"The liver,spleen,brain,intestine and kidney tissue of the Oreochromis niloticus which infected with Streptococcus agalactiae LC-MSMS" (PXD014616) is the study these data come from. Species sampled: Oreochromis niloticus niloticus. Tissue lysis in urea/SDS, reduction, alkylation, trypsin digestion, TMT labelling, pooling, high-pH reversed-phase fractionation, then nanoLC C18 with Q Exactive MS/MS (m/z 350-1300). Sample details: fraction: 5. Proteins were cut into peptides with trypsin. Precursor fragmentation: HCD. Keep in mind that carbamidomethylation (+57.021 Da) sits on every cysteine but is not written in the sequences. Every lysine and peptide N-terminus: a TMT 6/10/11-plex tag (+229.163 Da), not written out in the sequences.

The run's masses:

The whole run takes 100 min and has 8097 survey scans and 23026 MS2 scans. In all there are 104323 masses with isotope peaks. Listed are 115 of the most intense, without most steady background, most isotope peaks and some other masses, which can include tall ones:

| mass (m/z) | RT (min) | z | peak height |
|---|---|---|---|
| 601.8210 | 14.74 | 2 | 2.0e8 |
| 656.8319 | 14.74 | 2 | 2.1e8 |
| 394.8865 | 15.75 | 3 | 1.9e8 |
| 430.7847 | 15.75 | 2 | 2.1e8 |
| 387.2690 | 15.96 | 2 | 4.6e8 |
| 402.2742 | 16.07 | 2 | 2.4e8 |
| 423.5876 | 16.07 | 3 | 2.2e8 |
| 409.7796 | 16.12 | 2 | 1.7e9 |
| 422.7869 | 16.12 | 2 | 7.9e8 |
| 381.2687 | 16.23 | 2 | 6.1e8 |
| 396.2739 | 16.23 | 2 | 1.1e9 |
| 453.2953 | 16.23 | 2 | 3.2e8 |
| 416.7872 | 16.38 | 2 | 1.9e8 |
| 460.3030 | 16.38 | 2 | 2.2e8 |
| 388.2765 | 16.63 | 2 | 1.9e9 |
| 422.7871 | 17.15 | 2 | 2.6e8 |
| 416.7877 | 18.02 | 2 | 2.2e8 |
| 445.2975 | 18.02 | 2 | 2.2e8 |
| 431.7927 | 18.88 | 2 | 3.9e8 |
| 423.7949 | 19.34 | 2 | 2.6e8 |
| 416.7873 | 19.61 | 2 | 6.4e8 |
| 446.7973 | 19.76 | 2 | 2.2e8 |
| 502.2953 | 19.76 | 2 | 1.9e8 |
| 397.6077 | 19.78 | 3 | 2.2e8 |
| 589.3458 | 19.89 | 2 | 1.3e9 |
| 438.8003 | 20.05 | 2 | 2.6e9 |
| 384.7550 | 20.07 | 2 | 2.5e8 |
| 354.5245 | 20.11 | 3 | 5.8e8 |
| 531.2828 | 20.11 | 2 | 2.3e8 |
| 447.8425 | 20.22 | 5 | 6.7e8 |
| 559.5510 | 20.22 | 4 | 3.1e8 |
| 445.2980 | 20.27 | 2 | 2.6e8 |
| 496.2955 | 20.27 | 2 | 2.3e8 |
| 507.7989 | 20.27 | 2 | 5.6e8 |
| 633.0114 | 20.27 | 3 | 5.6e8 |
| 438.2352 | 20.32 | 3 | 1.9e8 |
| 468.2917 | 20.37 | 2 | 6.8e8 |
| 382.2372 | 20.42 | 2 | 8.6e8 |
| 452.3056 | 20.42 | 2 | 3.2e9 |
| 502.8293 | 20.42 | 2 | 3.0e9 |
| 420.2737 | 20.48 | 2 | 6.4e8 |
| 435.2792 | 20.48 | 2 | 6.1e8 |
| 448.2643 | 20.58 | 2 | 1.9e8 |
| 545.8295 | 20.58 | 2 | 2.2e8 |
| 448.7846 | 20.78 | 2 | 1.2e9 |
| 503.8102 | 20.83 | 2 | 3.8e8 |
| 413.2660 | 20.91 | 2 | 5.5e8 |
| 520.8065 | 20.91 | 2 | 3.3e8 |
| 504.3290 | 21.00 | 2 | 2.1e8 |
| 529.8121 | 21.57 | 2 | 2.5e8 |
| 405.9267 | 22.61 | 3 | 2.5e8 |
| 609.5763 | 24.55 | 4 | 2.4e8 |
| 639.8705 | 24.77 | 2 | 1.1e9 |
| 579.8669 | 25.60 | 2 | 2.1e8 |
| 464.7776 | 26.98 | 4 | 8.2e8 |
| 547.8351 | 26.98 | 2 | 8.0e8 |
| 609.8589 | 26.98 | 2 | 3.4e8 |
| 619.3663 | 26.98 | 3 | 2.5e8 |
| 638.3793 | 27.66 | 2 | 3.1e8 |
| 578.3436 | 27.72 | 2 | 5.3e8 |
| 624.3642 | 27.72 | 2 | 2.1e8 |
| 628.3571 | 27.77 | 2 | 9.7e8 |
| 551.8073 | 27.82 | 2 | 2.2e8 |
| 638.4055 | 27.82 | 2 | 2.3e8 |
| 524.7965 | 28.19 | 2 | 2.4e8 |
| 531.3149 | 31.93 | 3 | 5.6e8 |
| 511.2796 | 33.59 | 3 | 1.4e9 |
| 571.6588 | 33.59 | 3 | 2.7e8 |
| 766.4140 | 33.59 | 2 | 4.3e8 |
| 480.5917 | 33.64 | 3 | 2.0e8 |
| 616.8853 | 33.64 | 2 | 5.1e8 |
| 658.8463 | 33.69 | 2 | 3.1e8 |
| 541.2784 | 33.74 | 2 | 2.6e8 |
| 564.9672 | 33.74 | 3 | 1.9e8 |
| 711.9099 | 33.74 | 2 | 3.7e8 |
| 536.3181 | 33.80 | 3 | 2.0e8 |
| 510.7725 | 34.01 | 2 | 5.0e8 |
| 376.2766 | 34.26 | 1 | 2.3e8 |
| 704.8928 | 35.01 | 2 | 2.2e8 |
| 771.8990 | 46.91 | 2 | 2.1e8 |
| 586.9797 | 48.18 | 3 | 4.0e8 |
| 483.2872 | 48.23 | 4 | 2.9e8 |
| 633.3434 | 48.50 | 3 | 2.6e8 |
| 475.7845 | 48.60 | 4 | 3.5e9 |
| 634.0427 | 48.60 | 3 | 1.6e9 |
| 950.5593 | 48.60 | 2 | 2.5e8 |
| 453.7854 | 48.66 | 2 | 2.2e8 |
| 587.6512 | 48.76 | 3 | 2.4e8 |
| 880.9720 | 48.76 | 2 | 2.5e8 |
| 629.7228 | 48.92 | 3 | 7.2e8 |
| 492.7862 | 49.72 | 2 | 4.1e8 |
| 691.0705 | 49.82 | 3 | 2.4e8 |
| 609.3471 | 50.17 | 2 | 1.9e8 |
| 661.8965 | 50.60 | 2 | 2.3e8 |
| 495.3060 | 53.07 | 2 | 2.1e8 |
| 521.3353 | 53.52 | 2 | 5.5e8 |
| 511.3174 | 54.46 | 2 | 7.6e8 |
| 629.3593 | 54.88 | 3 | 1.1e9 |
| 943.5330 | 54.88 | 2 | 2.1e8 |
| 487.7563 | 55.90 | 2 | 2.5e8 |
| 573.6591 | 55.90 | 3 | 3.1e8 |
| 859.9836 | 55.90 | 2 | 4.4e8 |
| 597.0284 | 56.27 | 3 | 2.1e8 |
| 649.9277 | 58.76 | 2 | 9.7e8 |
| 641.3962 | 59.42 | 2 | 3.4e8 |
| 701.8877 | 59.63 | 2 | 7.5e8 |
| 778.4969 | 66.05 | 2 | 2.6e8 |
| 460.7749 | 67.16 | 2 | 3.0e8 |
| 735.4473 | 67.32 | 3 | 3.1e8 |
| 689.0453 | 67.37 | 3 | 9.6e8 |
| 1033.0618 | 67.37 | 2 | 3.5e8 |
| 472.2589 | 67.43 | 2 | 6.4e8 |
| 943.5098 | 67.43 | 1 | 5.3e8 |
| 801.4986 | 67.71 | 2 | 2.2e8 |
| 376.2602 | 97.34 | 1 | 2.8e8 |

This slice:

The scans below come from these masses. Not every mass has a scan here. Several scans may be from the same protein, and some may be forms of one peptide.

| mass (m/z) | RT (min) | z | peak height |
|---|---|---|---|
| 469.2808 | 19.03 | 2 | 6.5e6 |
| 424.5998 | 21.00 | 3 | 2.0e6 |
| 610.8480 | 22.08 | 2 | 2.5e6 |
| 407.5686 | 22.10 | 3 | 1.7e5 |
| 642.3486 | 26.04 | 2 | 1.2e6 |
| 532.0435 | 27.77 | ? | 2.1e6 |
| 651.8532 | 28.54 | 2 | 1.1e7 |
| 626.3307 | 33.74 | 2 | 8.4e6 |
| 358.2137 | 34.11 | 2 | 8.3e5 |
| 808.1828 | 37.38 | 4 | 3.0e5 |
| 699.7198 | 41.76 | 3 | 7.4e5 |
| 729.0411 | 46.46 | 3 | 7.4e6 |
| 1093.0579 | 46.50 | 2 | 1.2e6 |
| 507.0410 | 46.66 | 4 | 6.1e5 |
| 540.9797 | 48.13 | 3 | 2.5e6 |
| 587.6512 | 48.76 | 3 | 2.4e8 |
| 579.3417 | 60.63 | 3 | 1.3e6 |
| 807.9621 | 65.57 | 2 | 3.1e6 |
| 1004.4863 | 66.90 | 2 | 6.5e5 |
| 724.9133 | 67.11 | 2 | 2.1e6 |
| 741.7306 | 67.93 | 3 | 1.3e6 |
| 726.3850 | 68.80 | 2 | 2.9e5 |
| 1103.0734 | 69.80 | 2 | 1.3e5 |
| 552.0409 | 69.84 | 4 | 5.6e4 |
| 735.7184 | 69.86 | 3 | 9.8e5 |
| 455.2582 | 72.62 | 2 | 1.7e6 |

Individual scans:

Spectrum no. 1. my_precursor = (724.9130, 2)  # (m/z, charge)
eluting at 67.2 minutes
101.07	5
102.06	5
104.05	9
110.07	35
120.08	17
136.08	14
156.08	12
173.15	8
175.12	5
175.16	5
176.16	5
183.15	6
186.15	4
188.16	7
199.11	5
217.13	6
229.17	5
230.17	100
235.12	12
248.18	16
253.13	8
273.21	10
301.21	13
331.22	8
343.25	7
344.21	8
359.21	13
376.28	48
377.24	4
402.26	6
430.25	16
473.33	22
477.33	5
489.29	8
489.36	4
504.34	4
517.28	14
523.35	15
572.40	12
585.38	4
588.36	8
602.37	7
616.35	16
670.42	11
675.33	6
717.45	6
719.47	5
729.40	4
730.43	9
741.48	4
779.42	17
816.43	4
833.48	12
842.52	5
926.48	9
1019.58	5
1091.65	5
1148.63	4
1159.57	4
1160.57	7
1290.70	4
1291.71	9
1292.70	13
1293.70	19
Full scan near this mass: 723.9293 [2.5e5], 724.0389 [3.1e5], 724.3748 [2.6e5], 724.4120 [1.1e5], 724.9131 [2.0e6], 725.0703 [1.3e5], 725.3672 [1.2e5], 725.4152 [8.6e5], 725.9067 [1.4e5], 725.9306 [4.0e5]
Rank 1: AESVYFFK [almost certain]
From: Proteoglycan 4b (prg4b, I3JUS2)
Identified fragments: 102.06 (E immonium); 120.08 (F immonium); 136.08 (Y immonium); 230.17 (tag ion); 273.21 (a1); 301.21 (b1); 376.28 (y1); 402.26 (a2); 430.25 (b2); 489.29 (a3); 517.28 (b3); 523.35 (y2); 588.36 (a4); 616.35 (b4); 670.42 (y3); 779.42 (b5); 833.48 (y4); 926.48 (b6); 1019.58 (y6); 1148.63 (y7)

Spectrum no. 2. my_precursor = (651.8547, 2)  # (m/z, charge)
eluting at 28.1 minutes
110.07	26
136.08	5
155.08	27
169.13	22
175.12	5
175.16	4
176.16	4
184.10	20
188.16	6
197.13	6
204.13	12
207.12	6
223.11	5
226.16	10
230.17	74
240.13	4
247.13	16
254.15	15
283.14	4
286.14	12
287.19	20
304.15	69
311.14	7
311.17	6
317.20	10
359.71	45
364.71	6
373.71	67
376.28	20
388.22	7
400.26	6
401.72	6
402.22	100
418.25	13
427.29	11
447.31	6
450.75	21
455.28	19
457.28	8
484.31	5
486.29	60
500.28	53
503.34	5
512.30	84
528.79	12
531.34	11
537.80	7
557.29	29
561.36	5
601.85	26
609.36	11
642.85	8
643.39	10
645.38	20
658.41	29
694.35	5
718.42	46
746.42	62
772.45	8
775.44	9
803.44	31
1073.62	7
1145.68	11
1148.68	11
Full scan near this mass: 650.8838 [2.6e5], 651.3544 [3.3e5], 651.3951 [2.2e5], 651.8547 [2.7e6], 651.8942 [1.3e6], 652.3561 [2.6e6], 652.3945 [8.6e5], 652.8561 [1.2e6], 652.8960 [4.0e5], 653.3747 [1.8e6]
Rank 1: none found

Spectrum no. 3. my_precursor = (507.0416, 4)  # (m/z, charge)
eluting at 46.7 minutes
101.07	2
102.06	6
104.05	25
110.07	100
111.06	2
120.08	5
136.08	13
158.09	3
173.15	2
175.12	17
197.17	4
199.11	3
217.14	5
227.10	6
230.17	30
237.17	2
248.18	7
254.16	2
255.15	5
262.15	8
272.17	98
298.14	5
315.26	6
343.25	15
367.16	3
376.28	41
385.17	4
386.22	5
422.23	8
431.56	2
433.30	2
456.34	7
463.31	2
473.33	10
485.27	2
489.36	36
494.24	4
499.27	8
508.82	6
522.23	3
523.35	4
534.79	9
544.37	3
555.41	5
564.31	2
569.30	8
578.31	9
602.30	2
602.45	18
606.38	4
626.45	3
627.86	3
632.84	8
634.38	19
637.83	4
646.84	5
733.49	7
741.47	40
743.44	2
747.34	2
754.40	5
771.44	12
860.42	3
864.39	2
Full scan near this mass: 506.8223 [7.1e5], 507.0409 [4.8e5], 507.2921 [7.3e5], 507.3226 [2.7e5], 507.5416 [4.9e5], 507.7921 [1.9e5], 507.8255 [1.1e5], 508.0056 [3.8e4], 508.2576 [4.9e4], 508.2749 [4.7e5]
Rank 1: LYQHPEASHMLLK [almost certain]
From: Uroporphyrinogen decarboxylase (UROD, A0A669CQX0)
Identified fragments: 101.07 (Q immonium); 102.06 (E immonium); 104.05 (M immonium); 110.07 (H immonium); 136.08 (Y immonium); 199.11 (int. PE-CO); 227.10 (int. PE); 230.17 (tag ion); 298.14 (int. PEA); 315.26 (a1); 343.25 (b1); 376.28 (y1); 385.17 (int. PEAS); 386.22 (b4^2); 431.56 (b9^3); 489.36 (y2); 499.27 (b6^2); 522.23 (int. PEASH); 534.79 (b7^2); 569.30 (b8-H2O^2); 578.31 (b8^2); 602.45 (y3); 606.38 (a3); 627.86 (y9^2); 634.38 (b3); 637.83 (b9-H2O^2); 646.84 (b9^2); 733.49 (y4); 743.44 (a4); 771.44 (b4)

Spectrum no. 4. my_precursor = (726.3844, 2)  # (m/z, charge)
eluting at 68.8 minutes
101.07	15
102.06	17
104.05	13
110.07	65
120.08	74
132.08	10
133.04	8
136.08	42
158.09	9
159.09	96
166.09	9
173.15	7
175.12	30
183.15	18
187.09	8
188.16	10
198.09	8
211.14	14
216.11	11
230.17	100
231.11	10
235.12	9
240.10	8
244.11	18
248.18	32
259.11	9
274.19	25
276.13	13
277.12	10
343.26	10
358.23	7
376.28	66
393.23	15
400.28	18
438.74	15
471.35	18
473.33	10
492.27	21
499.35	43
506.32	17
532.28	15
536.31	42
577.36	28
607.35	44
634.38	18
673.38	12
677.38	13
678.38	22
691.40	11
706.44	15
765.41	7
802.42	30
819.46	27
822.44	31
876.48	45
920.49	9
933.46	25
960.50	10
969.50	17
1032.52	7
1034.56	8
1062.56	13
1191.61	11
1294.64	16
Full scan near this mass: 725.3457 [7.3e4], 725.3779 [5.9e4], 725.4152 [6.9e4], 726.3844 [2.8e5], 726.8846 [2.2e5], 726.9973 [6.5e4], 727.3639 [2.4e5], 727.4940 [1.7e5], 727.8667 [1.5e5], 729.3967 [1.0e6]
Rank 1: FDILSDEEVR [about even]
From: Glutaredoxin 3 (GLRX3, I3KYF2), if the peptide is right
Identified fragments: 102.06 (E immonium); 120.08 (F immonium); 158.09 (y1-NH3); 175.12 (y1); 230.17 (tag ion); 274.19 (y2); 492.27 (b2); 532.28 (y4); 577.36 (a3); 920.49 (b6); 960.50 (y8)

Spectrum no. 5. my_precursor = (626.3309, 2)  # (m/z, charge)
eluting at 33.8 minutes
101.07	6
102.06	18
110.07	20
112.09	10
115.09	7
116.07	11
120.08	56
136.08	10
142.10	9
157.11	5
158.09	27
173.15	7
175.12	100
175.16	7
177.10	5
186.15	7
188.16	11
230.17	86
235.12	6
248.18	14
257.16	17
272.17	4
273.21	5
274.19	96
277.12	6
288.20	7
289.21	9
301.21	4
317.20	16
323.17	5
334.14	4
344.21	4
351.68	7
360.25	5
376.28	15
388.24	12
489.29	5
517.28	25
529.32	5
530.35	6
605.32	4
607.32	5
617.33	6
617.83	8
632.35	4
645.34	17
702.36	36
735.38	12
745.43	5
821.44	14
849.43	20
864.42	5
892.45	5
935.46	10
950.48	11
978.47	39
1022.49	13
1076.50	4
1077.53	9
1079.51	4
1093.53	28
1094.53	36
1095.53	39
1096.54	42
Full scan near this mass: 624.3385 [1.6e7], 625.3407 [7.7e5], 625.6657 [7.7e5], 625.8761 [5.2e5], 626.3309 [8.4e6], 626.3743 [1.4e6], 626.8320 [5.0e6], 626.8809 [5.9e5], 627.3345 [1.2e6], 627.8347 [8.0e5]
Rank 1: SAEQGFQ[Deamidated]VR [almost certain]
From: Desmoglein-2 (LOC102081358, I3JTH4)
Identified fragments: 101.07 (Q immonium); 102.06 (E immonium); 112.09 (R-NH3 immonium); 120.08 (F immonium); 157.11 (y1-H2O); 158.09 (y1-NH3); 175.12 (y1); 230.17 (tag ion); 257.16 (y2-NH3); 274.19 (y2); 277.12 (int. FQ[Deamidated]); 289.21 (a1); 317.20 (b1); 334.14 (int. GFQ[Deamidated]); 360.25 (a2); 388.24 (b2); 489.29 (a3); 517.28 (b3); 607.32 (y5); 617.33 (parent-H2O^2); 645.34 (b4); 702.36 (b5); 735.38 (y6); 821.44 (a6); 849.43 (b6); 864.42 (y7); 935.46 (y8); 950.48 (a7); 978.47 (b7)

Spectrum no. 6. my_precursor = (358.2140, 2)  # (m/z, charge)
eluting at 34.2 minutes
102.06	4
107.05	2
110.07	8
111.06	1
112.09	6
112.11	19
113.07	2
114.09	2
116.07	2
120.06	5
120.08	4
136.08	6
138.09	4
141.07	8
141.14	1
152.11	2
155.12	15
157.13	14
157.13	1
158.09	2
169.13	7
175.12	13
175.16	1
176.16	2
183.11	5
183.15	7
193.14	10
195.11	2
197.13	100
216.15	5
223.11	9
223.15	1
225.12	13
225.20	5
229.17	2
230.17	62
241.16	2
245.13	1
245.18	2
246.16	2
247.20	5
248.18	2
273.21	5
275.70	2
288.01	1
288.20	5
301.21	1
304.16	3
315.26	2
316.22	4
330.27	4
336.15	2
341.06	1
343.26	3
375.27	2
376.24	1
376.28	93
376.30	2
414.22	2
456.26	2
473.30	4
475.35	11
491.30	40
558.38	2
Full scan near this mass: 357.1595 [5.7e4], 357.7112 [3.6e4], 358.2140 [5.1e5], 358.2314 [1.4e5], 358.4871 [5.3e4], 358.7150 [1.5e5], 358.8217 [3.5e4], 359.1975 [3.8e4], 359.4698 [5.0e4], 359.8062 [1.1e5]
Rank 1: unknown

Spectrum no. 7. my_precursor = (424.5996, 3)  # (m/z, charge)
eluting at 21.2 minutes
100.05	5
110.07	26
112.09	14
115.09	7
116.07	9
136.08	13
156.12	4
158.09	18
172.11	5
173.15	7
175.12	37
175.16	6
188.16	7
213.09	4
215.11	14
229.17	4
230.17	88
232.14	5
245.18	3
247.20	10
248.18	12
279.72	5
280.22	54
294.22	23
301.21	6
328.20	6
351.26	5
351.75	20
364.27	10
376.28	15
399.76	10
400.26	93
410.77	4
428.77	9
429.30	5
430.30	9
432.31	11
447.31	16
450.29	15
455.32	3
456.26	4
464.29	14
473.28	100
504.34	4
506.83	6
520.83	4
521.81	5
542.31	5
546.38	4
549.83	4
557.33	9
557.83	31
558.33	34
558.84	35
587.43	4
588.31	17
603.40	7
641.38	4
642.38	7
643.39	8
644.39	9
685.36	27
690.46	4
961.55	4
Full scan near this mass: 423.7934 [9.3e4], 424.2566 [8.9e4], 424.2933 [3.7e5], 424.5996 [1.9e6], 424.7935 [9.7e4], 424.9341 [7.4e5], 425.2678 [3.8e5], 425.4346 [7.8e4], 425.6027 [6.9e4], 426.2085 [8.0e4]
Rank 1: unidentified

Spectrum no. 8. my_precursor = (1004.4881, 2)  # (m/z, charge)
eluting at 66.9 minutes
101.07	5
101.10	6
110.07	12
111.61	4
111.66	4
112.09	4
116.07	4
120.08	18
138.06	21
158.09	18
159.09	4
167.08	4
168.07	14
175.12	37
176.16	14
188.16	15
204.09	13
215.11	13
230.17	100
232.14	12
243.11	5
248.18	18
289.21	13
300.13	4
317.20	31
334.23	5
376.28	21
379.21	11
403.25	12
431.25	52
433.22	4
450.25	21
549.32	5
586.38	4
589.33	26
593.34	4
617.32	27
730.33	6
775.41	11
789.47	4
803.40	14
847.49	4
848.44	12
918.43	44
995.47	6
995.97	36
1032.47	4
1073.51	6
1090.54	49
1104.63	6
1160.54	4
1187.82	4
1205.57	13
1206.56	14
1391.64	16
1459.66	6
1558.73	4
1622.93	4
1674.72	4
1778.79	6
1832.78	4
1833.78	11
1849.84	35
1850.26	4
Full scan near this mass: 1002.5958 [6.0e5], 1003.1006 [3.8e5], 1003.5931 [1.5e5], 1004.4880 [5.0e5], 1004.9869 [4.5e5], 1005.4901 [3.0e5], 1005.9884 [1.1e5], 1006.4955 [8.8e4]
Rank 1: no reliable match

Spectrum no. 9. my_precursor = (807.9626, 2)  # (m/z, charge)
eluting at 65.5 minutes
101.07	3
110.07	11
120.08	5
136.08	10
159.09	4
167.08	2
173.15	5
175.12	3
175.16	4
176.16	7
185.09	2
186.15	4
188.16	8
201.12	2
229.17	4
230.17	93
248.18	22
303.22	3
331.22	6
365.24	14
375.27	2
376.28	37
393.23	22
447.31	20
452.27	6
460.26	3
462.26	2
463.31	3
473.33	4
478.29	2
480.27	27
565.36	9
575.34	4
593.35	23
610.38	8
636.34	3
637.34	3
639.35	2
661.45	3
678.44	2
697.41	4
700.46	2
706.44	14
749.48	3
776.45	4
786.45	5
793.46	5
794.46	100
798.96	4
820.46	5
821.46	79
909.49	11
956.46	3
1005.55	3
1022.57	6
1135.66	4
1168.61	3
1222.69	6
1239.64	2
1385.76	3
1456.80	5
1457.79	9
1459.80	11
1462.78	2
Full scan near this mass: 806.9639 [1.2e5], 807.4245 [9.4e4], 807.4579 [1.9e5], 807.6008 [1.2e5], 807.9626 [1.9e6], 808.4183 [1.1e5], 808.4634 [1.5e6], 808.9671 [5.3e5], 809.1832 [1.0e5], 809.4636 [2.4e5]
Rank 1: YSLLDPSYAK [almost certain]
From: Dolichyl-diphosphooligosaccharide--protein glycosyltransferase subunit STT3A (STT3A, A0A669EXS3)
Identified fragments: 136.08 (Y immonium); 167.08 (int. PS-H2O); 185.09 (int. PS); 201.12 (int. SL); 230.17 (tag ion); 365.24 (a1); 376.28 (y1); 393.23 (b1); 447.31 (y2); 452.27 (a2); 462.26 (b2-H2O); 480.27 (b2); 565.36 (a3); 575.34 (b3-H2O); 593.35 (b3); 610.38 (y3); 678.44 (a4); 697.41 (y4); 706.44 (b4); 776.45 (y5-H2O); 793.46 (a5); 794.46 (y5); 798.96 (parent-H2O^2); 821.46 (b5); 909.49 (y6); 1005.55 (b7); 1022.57 (y7); 1135.66 (y8); 1168.61 (b8); 1222.69 (y9); 1239.64 (b9)

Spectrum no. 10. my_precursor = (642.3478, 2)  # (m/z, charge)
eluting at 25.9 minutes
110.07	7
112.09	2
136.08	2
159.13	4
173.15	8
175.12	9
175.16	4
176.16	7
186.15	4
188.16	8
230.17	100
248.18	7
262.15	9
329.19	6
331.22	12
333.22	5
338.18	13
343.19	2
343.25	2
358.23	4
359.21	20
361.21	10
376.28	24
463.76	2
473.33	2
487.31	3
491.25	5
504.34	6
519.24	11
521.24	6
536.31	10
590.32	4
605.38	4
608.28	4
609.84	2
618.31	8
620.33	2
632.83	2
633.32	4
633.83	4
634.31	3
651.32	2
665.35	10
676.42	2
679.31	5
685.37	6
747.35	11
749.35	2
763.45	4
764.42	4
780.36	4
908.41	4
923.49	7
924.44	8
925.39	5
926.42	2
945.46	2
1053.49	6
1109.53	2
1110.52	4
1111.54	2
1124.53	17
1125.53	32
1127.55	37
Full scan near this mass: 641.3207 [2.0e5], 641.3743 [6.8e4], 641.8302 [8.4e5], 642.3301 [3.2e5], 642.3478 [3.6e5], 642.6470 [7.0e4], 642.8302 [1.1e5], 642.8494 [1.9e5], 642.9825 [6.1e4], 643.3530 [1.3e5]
Rank 1: MCSATQK [almost certain]
From: Pinin (PNN, A0A669CZ01)
Identified fragments: 230.17 (tag ion); 333.22 (a1); 361.21 (b1); 376.28 (y1); 487.31 (y2-NH3); 504.34 (y2); 521.24 (b2); 605.38 (y3); 608.28 (b3); 633.83 (parent-NH3^2); 651.32 (a4); 676.42 (y4); 679.31 (b4); 763.45 (y5); 780.36 (b5); 908.41 (b6); 923.49 (y6)

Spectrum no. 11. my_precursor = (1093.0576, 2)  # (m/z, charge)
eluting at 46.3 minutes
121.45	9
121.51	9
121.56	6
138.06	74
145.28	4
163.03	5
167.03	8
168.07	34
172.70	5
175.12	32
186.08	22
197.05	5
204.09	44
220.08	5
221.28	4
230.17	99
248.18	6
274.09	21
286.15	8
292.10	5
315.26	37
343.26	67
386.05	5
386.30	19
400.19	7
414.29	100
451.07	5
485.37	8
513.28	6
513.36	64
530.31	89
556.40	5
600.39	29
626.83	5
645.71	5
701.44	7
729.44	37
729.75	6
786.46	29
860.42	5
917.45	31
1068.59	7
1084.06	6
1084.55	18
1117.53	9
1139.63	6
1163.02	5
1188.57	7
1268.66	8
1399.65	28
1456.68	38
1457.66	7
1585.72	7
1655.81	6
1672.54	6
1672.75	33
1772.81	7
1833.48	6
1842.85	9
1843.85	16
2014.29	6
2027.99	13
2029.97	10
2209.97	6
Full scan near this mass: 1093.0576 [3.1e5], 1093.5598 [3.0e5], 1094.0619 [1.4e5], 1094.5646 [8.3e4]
Rank 1: LAVSEGPGGAAEGSGADLNQR [almost certain]
From: Glutaredoxin 3 (GLRX3, I3KYF2)
Identified fragments: 175.12 (y1); 230.17 (tag ion); 286.15 (y2-NH3); 315.26 (a1); 343.26 (b1); 386.30 (a2); 400.19 (y3-NH3); 414.29 (b2); 485.37 (a3); 513.28 (y4-NH3); 513.36 (b3); 530.31 (y4); 600.39 (b4); 701.44 (a5); 729.44 (b5); 786.46 (b6); 860.42 (y8); 917.45 (y9); 1068.59 (b10); 1084.06 (parent-H2O^2); 1084.55 (parent-NH3^2); 1117.53 (y11); 1139.63 (b11); 1188.57 (y12); 1268.66 (b12); 1399.65 (y15); 1456.68 (y16); 1585.72 (y17); 1655.81 (b17); 1672.75 (y18); 1842.85 (y20); 1843.85 (y20+i)

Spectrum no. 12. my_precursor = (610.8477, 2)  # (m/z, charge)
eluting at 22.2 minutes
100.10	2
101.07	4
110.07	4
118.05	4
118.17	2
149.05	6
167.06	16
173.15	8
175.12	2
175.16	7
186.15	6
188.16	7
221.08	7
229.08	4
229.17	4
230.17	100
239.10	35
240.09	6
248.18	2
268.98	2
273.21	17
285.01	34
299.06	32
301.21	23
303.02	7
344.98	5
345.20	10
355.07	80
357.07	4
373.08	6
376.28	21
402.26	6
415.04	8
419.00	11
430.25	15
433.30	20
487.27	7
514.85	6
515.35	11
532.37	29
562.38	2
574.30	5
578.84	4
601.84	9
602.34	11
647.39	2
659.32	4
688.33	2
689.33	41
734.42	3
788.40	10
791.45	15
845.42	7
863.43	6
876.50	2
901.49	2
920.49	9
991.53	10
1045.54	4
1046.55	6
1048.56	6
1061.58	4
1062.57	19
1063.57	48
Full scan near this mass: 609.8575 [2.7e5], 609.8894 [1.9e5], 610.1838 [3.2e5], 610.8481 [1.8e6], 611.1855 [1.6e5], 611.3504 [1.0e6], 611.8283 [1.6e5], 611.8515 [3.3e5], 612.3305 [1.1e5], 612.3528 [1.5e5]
Rank 1: AEGSDVGK [almost certain]
From: Phosphoprotein membrane anchor with glycosphingolipid microdomains 1 (pag1, I3J356)
Identified fragments: 230.17 (tag ion); 273.21 (a1); 301.21 (b1); 376.28 (y1); 402.26 (a2); 430.25 (b2); 433.30 (y2); 487.27 (b3); 532.37 (y3); 574.30 (b4); 601.84 (parent-H2O^2); 602.34 (parent-H2O^2+i); 647.39 (y4); 689.33 (b5); 734.42 (y5); 788.40 (b6); 791.45 (y6); 845.42 (b7); 920.49 (y7)

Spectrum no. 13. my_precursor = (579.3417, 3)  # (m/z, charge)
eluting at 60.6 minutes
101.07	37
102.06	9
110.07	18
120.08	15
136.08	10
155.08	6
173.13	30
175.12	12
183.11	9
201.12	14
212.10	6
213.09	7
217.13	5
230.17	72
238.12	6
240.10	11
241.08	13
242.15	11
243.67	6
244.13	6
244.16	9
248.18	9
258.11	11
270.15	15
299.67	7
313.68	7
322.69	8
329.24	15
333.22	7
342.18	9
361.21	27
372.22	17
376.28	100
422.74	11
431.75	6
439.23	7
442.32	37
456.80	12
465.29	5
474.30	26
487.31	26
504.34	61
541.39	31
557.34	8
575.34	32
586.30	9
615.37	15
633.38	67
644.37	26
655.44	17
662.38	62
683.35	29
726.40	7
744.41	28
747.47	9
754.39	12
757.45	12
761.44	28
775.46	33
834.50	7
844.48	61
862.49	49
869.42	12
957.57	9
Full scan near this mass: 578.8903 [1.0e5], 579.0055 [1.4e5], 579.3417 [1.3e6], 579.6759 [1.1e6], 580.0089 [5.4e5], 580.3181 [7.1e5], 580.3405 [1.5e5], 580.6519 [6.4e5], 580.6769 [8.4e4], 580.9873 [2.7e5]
Rank 1: MITSLSLQEQK [almost certain]
From: Vitellogenin domain-containing protein (apobb.1, A0A669ERS5)
Identified fragments: 101.07 (Q immonium); 102.06 (E immonium); 173.13 (int. SL-CO); 183.11 (int. SL-H2O); 201.12 (int. SL); 230.17 (tag ion); 240.10 (int. QE-H2O); 242.15 (int. LQ); 244.16 (y2-NH3^2); 258.11 (int. QE); 333.22 (a1); 361.21 (b1); 372.22 (y4-H2O^2); 376.28 (y1); 474.30 (b2); 487.31 (y2-NH3); 504.34 (y2); 557.34 (b3-H2O); 575.34 (b3); 615.37 (y3-H2O); 633.38 (y3); 644.37 (b4-H2O); 662.38 (b4); 744.41 (y4-NH3); 747.47 (a5); 757.45 (b5-H2O); 761.44 (y4); 775.46 (b5); 834.50 (a6); 844.48 (b6-H2O); 862.49 (b6); 957.57 (b7-H2O)
Another precursor seems to contribute: VLVNSQDAPFTYR, 3+, precursor 580.32. Ions: 175.12 (y1); 439.23 (y3); 442.32 (b2); 541.39 (b3); 586.30 (y4); 655.44 (b4); 683.35 (y5); 754.39 (y6); 869.42 (y7)

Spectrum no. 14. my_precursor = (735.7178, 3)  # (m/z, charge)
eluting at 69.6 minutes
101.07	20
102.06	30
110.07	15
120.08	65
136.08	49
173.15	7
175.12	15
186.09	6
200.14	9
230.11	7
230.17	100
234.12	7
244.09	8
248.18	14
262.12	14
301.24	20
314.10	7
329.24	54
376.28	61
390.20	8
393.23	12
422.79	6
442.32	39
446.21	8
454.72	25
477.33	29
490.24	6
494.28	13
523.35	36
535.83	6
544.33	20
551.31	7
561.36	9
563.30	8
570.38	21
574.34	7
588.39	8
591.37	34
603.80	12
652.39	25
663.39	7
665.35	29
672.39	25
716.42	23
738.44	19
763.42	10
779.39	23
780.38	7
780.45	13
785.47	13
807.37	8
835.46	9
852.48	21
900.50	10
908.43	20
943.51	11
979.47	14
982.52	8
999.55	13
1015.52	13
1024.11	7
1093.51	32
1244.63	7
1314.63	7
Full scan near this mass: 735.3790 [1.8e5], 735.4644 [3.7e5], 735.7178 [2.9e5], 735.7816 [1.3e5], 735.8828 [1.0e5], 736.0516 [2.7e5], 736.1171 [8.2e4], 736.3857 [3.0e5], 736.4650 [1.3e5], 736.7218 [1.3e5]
Rank 1: YTGNNEANLFNFNTK [almost certain]
From: Vitellogenin domain-containing protein (apobb.1, A0A669ERS5)
Identified fragments: 102.06 (E immonium); 120.08 (F immonium); 136.08 (Y immonium); 230.17 (tag ion); 376.28 (y1); 393.23 (b1); 477.33 (y2); 494.28 (b2); 551.31 (b3); 574.34 (y3-NH3); 591.37 (y3); 665.35 (b4); 738.44 (y4); 779.39 (b5); 835.46 (y5-NH3); 852.48 (y5); 908.43 (b6); 979.47 (b7); 982.52 (y6-NH3); 999.55 (y6); 1093.51 (b8)

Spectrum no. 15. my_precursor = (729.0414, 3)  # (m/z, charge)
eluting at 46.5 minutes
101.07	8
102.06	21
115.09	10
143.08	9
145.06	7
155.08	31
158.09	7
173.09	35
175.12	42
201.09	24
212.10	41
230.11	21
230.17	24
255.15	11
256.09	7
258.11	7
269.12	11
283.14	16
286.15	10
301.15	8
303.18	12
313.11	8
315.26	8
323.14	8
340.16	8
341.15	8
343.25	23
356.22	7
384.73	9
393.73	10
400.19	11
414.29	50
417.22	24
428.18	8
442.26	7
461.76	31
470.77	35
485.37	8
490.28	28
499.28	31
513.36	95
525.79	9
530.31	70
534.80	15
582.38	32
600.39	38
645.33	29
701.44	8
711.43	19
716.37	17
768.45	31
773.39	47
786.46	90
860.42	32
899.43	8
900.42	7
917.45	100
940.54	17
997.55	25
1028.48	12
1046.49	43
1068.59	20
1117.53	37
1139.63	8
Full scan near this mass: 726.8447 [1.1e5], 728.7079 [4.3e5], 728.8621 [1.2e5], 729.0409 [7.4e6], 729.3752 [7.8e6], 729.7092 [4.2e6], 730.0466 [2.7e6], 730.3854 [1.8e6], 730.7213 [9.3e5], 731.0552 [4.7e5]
Same neutral mass as scan 11, in a different charge state and at about the same time. The peaks in common include scan 11's b6, b10, b11, y1, y4, y8, y9 and y11.
Rank 1: LAVSEGPGGAAEGSGADLNQR [almost certain]
From: Glutaredoxin 3 (GLRX3, I3KYF2)
Identified fragments: 101.07 (Q immonium); 102.06 (E immonium); 115.09 (int. AA-CO); 143.08 (int. AA); 145.06 (int. GS); 155.08 (int. GP); 158.09 (y1-NH3); 173.09 (int. AE-CO); 175.12 (y1); 201.09 (int. AE); 212.10 (int. GPG); 230.17 (tag ion); 258.11 (int. AEG); 269.12 (int. GPGG); 283.14 (int. PGGA); 286.15 (y2-NH3); 303.18 (y2); 315.26 (a1); 341.15 (int. EGPG); 343.25 (b1); 400.19 (y3-NH3); 414.29 (b2); 417.22 (y3); 485.37 (a3); 513.36 (b3); 530.31 (y4); 582.38 (b4-H2O); 600.39 (b4); 645.33 (y5); 711.43 (b5-H2O); 716.37 (y6); 768.45 (b6-H2O); 773.39 (y7); 786.46 (b6); 860.42 (y8); 899.43 (y9-H2O); 900.42 (y9-NH3); 917.45 (y9); 940.54 (b8); 997.55 (b9); 1028.48 (y10-H2O); 1046.49 (y10); 1068.59 (b10); 1117.53 (y11); 1139.63 (b11)

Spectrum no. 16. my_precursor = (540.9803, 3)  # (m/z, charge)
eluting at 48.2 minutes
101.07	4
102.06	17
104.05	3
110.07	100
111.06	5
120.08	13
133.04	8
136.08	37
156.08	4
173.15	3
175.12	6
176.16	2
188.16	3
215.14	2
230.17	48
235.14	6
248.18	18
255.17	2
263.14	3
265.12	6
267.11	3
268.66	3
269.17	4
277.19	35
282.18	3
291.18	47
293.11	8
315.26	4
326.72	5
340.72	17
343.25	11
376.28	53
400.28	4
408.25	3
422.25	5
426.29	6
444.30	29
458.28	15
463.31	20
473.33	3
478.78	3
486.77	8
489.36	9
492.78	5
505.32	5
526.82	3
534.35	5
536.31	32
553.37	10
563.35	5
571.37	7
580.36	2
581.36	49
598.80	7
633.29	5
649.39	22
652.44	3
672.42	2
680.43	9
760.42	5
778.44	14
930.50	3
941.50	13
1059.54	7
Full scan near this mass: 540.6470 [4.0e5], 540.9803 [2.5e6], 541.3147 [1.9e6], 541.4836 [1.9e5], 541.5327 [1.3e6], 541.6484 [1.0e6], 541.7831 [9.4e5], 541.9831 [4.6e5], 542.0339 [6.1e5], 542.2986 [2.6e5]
Rank 1: LTHVYELCK [almost certain]
From: DNA-directed RNA polymerase subunit (POLR2A, A0A669EI14)
Identified fragments: 102.06 (E immonium); 110.07 (H immonium); 133.04 (C(cam) immonium); 136.08 (Y immonium); 230.17 (tag ion); 235.14 (int. VY-CO); 263.14 (int. VY); 265.12 (int. YE-CO); 268.66 (y2^2); 282.18 (b3-H2O^2); 291.18 (b3^2); 293.11 (int. YE); 315.26 (a1); 340.72 (b4^2); 343.25 (b1); 376.28 (y1); 422.25 (b5^2); 426.29 (b2-H2O); 444.30 (b2); 486.77 (b6^2); 536.31 (y2); 553.37 (a3); 563.35 (b3-H2O); 581.36 (b3); 649.39 (y3); 652.44 (a4); 680.43 (b4); 760.42 (y4-H2O); 778.44 (y4); 941.50 (y5)

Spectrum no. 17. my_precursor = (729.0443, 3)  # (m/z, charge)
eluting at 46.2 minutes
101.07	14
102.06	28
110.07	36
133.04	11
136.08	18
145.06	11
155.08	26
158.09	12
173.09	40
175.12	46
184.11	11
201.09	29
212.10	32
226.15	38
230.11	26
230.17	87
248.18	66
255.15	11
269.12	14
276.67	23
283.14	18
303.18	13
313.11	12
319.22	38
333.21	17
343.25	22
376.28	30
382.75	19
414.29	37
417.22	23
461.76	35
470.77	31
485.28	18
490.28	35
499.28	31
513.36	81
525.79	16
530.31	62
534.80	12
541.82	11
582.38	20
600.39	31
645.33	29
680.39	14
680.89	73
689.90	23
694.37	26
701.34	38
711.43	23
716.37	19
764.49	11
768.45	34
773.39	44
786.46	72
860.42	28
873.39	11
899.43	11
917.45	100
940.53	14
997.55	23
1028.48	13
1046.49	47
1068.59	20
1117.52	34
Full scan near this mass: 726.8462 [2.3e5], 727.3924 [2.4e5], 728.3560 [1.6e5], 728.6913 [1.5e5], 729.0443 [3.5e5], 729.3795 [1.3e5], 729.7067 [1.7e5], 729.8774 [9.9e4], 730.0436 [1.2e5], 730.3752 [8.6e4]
The same precursor as scan 15 and at about the same time. Recurring here: scan 15's y4, y5, y6, y7, y8, y9, y10 and y11.
Rank 1: LAVSEGPGGAAEGSGADLNQR [almost certain]
From: Glutaredoxin 3 (GLRX3, I3KYF2)
Identified fragments: 101.07 (Q immonium); 102.06 (E immonium); 145.06 (int. GS); 155.08 (int. GP); 158.09 (y1-NH3); 173.09 (int. AE-CO); 175.12 (y1); 201.09 (int. AE); 212.10 (int. GPG); 230.17 (tag ion); 269.12 (int. GPGG); 283.14 (int. PGGA); 303.18 (y2); 343.25 (b1); 414.29 (b2); 417.22 (y3); 513.36 (b3); 530.31 (y4); 582.38 (b4-H2O); 600.39 (b4); 645.33 (y5); 711.43 (b5-H2O); 716.37 (y6); 768.45 (b6-H2O); 773.39 (y7); 786.46 (b6); 860.42 (y8); 899.43 (y9-H2O); 917.45 (y9); 940.53 (b8); 997.55 (b9); 1028.48 (y10-H2O); 1046.49 (y10); 1068.59 (b10); 1117.52 (y11)

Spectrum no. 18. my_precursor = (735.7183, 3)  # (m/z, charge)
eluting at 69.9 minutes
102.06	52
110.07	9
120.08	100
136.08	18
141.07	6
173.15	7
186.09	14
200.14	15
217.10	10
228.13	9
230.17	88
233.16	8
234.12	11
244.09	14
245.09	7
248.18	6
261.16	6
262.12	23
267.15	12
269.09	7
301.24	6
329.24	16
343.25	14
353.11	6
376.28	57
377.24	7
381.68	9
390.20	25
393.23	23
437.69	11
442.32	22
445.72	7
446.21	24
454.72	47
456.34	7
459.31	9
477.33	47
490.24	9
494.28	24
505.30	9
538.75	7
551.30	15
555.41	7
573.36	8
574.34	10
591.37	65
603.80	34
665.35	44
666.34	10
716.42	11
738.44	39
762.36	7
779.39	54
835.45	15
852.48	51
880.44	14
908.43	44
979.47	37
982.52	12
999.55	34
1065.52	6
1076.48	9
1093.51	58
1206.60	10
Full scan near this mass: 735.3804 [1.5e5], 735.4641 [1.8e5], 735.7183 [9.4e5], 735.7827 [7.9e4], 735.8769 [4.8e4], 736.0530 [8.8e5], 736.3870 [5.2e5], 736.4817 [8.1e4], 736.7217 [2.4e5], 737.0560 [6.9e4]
Same precursor as scan 14 and at about the same time. Recurring here: scan 14's b7, b8, y1, y2, y3, y4, y5 and y6.
Rank 1: YTGNNEANLFNFNTK [almost certain]
From: Vitellogenin domain-containing protein (apobb.1, A0A669ERS5)
Identified fragments: 102.06 (E immonium); 120.08 (F immonium); 136.08 (Y immonium); 186.09 (int. AN); 200.14 (int. NL-CO); 228.13 (int. NL); 230.17 (tag ion); 233.16 (int. LF-CO); 234.12 (int. FN-CO); 244.09 (int. NE); 261.16 (int. LF); 262.12 (int. FN); 376.28 (y1); 393.23 (b1); 459.31 (y2-H2O); 477.33 (y2); 494.28 (b2); 551.30 (b3); 573.36 (y3-H2O); 574.34 (y3-NH3); 591.37 (y3); 665.35 (b4); 738.44 (y4); 762.36 (b5-NH3); 779.39 (b5); 835.45 (y5-NH3); 852.48 (y5); 880.44 (a6); 908.43 (b6); 979.47 (b7); 982.52 (y6-NH3); 999.55 (y6); 1065.52 (a8); 1076.48 (b8-NH3); 1093.51 (b8); 1206.60 (b9)

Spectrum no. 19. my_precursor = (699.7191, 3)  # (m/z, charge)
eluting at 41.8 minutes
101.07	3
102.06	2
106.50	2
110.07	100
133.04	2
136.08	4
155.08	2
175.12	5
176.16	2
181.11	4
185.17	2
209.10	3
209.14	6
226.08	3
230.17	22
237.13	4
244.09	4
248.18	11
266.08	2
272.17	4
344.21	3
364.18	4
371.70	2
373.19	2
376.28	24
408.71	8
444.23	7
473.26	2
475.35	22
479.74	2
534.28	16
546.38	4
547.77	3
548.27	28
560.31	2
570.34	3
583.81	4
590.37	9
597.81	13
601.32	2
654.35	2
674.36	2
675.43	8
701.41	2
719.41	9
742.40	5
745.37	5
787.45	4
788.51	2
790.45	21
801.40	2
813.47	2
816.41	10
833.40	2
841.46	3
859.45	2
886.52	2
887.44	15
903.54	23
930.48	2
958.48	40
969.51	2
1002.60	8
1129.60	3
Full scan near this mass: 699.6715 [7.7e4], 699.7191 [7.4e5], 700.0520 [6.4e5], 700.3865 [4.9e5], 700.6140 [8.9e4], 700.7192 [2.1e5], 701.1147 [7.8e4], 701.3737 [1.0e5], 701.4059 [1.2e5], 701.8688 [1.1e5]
Rank 1: NEQSGAAAHVIAEDVK [almost certain]
From: DNA-directed RNA polymerase subunit (POLR2A, A0A669EI14)
Identified fragments: 101.07 (Q immonium); 102.06 (E immonium); 110.07 (H immonium); 181.11 (int. AH-CO); 209.10 (int. AH); 209.14 (int. HV-CO); 230.17 (tag ion); 237.13 (int. HV); 344.21 (b1); 376.28 (y1); 473.26 (b2); 475.35 (y2); 548.27 (b9^2); 570.34 (y8^2); 590.37 (y3); 597.81 (b10^2); 601.32 (b3); 654.35 (b11^2); 701.41 (y4-H2O); 719.41 (y4); 745.37 (b5); 790.45 (y5); 816.41 (b6); 859.45 (a7); 887.44 (b7); 903.54 (y6); 930.48 (a8); 958.48 (b8); 1002.60 (y7)

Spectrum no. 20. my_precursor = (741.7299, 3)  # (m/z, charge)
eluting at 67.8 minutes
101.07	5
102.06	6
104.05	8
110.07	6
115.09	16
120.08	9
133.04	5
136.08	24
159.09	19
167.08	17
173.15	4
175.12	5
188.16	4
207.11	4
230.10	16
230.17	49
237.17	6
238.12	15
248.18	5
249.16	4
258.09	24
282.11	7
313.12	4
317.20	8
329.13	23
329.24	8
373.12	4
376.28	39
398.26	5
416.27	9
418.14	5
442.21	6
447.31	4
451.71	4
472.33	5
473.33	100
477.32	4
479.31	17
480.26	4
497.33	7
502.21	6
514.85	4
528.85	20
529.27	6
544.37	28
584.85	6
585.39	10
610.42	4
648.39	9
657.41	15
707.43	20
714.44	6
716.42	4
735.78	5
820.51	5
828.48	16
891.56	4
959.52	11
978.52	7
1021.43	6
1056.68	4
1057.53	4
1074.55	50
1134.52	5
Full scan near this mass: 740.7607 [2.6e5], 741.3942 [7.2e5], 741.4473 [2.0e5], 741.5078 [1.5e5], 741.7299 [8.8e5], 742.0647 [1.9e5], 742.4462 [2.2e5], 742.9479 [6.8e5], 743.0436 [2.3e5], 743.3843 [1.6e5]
Rank 1: VSLQGNMDPCALYAPK with an M+1 precursor [almost certain]
From: Uroporphyrinogen decarboxylase (UROD, A0A669CQX0)
Identified fragments: 101.07 (Q immonium); 104.05 (M immonium); 133.04 (C(cam) immonium); 136.08 (Y immonium); 230.10 (int. PC-CO); 230.17 (tag ion); 237.17 (y2^2); 258.09 (int. PC); 329.13 (int. PCA); 329.24 (b1); 373.12 (int. DPC); 376.28 (y1); 398.26 (b2-H2O); 416.27 (b2); 418.14 (int. GNMD); 442.21 (int. PCAL); 473.33 (y2); 544.37 (y3); 657.41 (b4); 707.43 (y4); 714.44 (b5); 820.51 (y5); 828.48 (b6); 959.52 (b7); 1057.53 (b8-NH3); 1074.55 (b8)

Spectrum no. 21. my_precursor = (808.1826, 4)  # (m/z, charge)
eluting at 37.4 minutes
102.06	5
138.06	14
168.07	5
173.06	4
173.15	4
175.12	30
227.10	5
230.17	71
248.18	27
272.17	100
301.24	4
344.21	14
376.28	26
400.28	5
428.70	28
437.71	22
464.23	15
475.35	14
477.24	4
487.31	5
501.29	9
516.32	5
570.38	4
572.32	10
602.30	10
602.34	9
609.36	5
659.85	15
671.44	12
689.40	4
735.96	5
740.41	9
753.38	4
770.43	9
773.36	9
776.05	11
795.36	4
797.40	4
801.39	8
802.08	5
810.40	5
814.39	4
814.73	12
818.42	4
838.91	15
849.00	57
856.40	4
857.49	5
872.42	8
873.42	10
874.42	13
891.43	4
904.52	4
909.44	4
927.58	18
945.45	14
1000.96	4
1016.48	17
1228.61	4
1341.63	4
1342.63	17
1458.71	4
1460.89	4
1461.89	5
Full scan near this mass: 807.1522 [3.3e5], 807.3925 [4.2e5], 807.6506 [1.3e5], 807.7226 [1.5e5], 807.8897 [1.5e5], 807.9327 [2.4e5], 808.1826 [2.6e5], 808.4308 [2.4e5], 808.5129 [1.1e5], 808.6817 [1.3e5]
Rank 1: EQDGNTAATGTEQPEEGKPAGQVVK with an M+1 precursor [highly likely]
From: Pinin (PNN, A0A669CZ01)
Identified fragments: 102.06 (E immonium); 230.17 (tag ion); 376.28 (y1); 475.35 (y2); 602.30 (b3); 671.44 (y9^2); 735.96 (y10^2); 770.43 (int. PEEGK); 773.36 (b5); 849.00 (y12^2); 856.40 (b6-H2O); 874.42 (b6); 904.52 (y13-NH3^2); 927.58 (y7); 945.45 (b7); 1016.48 (b8)

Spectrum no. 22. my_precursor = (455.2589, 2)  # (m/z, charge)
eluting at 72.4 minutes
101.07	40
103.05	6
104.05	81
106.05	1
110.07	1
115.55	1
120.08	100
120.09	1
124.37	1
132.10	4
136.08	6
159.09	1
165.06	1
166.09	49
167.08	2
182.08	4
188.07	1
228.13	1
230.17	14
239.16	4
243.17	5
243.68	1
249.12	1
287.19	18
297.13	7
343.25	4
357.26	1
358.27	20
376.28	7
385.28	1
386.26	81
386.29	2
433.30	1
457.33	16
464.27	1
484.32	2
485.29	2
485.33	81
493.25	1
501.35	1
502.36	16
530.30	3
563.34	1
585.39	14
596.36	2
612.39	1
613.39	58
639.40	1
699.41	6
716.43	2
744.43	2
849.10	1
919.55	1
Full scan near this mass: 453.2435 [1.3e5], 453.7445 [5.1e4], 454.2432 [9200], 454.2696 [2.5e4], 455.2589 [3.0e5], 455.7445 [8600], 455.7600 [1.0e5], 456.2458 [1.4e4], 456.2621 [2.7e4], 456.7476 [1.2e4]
Rank 1: unknown

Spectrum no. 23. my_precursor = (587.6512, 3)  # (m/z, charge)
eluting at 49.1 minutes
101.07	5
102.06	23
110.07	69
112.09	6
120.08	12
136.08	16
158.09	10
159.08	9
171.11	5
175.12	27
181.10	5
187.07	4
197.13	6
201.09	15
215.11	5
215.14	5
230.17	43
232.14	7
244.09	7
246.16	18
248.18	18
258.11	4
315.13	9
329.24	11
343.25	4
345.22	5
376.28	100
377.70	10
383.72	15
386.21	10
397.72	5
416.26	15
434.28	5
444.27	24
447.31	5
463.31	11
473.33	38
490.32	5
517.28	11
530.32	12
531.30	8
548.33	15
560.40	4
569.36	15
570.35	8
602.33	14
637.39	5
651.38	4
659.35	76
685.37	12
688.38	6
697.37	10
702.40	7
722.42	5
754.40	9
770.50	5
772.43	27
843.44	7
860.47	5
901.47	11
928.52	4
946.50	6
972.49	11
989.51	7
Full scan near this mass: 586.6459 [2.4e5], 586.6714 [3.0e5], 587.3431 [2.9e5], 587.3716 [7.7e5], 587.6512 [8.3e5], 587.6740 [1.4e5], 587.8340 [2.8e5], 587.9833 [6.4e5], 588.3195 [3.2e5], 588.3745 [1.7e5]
Rank 1: not identified

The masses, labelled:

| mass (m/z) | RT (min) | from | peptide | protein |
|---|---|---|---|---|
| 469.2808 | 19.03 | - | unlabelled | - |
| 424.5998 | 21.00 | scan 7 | unlabelled | - |
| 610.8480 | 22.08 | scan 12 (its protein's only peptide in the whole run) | AEGSDVGK | pag1 (rests on one peptide) |
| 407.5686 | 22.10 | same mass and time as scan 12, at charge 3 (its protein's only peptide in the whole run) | AEGSDVGK | pag1 (rests on one peptide) |
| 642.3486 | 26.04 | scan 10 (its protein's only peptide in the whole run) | MCSATQK | PNN (rests on one peptide) |
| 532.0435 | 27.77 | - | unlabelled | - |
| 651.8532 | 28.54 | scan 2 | unlabelled | - |
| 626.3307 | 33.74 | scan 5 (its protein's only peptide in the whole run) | SAEQGFQ[Deamidated]VR | Desmoglein-2 (I3JTH4) (rests on one peptide) |
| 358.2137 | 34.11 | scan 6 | unlabelled | - |
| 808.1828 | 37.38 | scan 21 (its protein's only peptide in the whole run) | EQDGNTAATGTEQPEEGKPAGQVVK with an M+1 precursor | PNN (rests on one peptide) |
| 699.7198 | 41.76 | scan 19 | NEQSGAAAHVIAEDVK | POLR2A |
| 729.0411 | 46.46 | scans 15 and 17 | LAVSEGPGGAAEGSGADLNQR | GLRX3 |
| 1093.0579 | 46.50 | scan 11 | LAVSEGPGGAAEGSGADLNQR | GLRX3 |
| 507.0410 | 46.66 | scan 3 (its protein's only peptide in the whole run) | LYQHPEASHMLLK | UROD (rests on one peptide) |
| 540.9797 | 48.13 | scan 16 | LTHVYELCK | POLR2A |
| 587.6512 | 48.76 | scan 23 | unlabelled | - |
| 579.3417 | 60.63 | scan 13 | MITSLSLQEQK | apobb.1 |
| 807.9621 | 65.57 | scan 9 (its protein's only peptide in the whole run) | YSLLDPSYAK | STT3A (rests on one peptide) |
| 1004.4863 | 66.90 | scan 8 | unlabelled | - |
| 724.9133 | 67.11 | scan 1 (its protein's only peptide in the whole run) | AESVYFFK | prg4b (rests on one peptide) |
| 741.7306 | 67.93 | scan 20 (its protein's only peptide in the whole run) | VSLQGNMDPCALYAPK with an M+1 precursor | UROD (rests on one peptide) |
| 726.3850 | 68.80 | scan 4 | FDILSDEEVR (uncertain) | GLRX3, if the peptide is right |
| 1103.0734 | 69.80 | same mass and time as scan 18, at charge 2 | YTGNNEANLFNFNTK | apobb.1 |
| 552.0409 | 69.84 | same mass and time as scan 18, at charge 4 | YTGNNEANLFNFNTK | apobb.1 |
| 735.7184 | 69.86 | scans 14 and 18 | YTGNNEANLFNFNTK | apobb.1 |
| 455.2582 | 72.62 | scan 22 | unlabelled | - |

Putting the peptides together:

- Scans 3 and 20: 2 peptides of Uroporphyrinogen decarboxylase (UROD, A0A669CQX0). These scans cover residues 183-195 and 300-315 of its 369 residues.
- Scans 10 and 21: 2 peptides of Pinin (PNN, A0A669CZ01). These scans cover residues 253-259 and 297-321 of its 668 residues.
- Scans 13, 14 and 18: 2 peptides of Vitellogenin domain-containing protein (apobb.1, A0A669ERS5). These scans cover residues 1495-1505 and 2342-2356 of its 2460 residues.
- Scans 16 and 19: 2 peptides of DNA-directed RNA polymerase subunit (POLR2A, A0A669EI14). These scans cover residues 139-147 and 291-306 of its 1930 residues.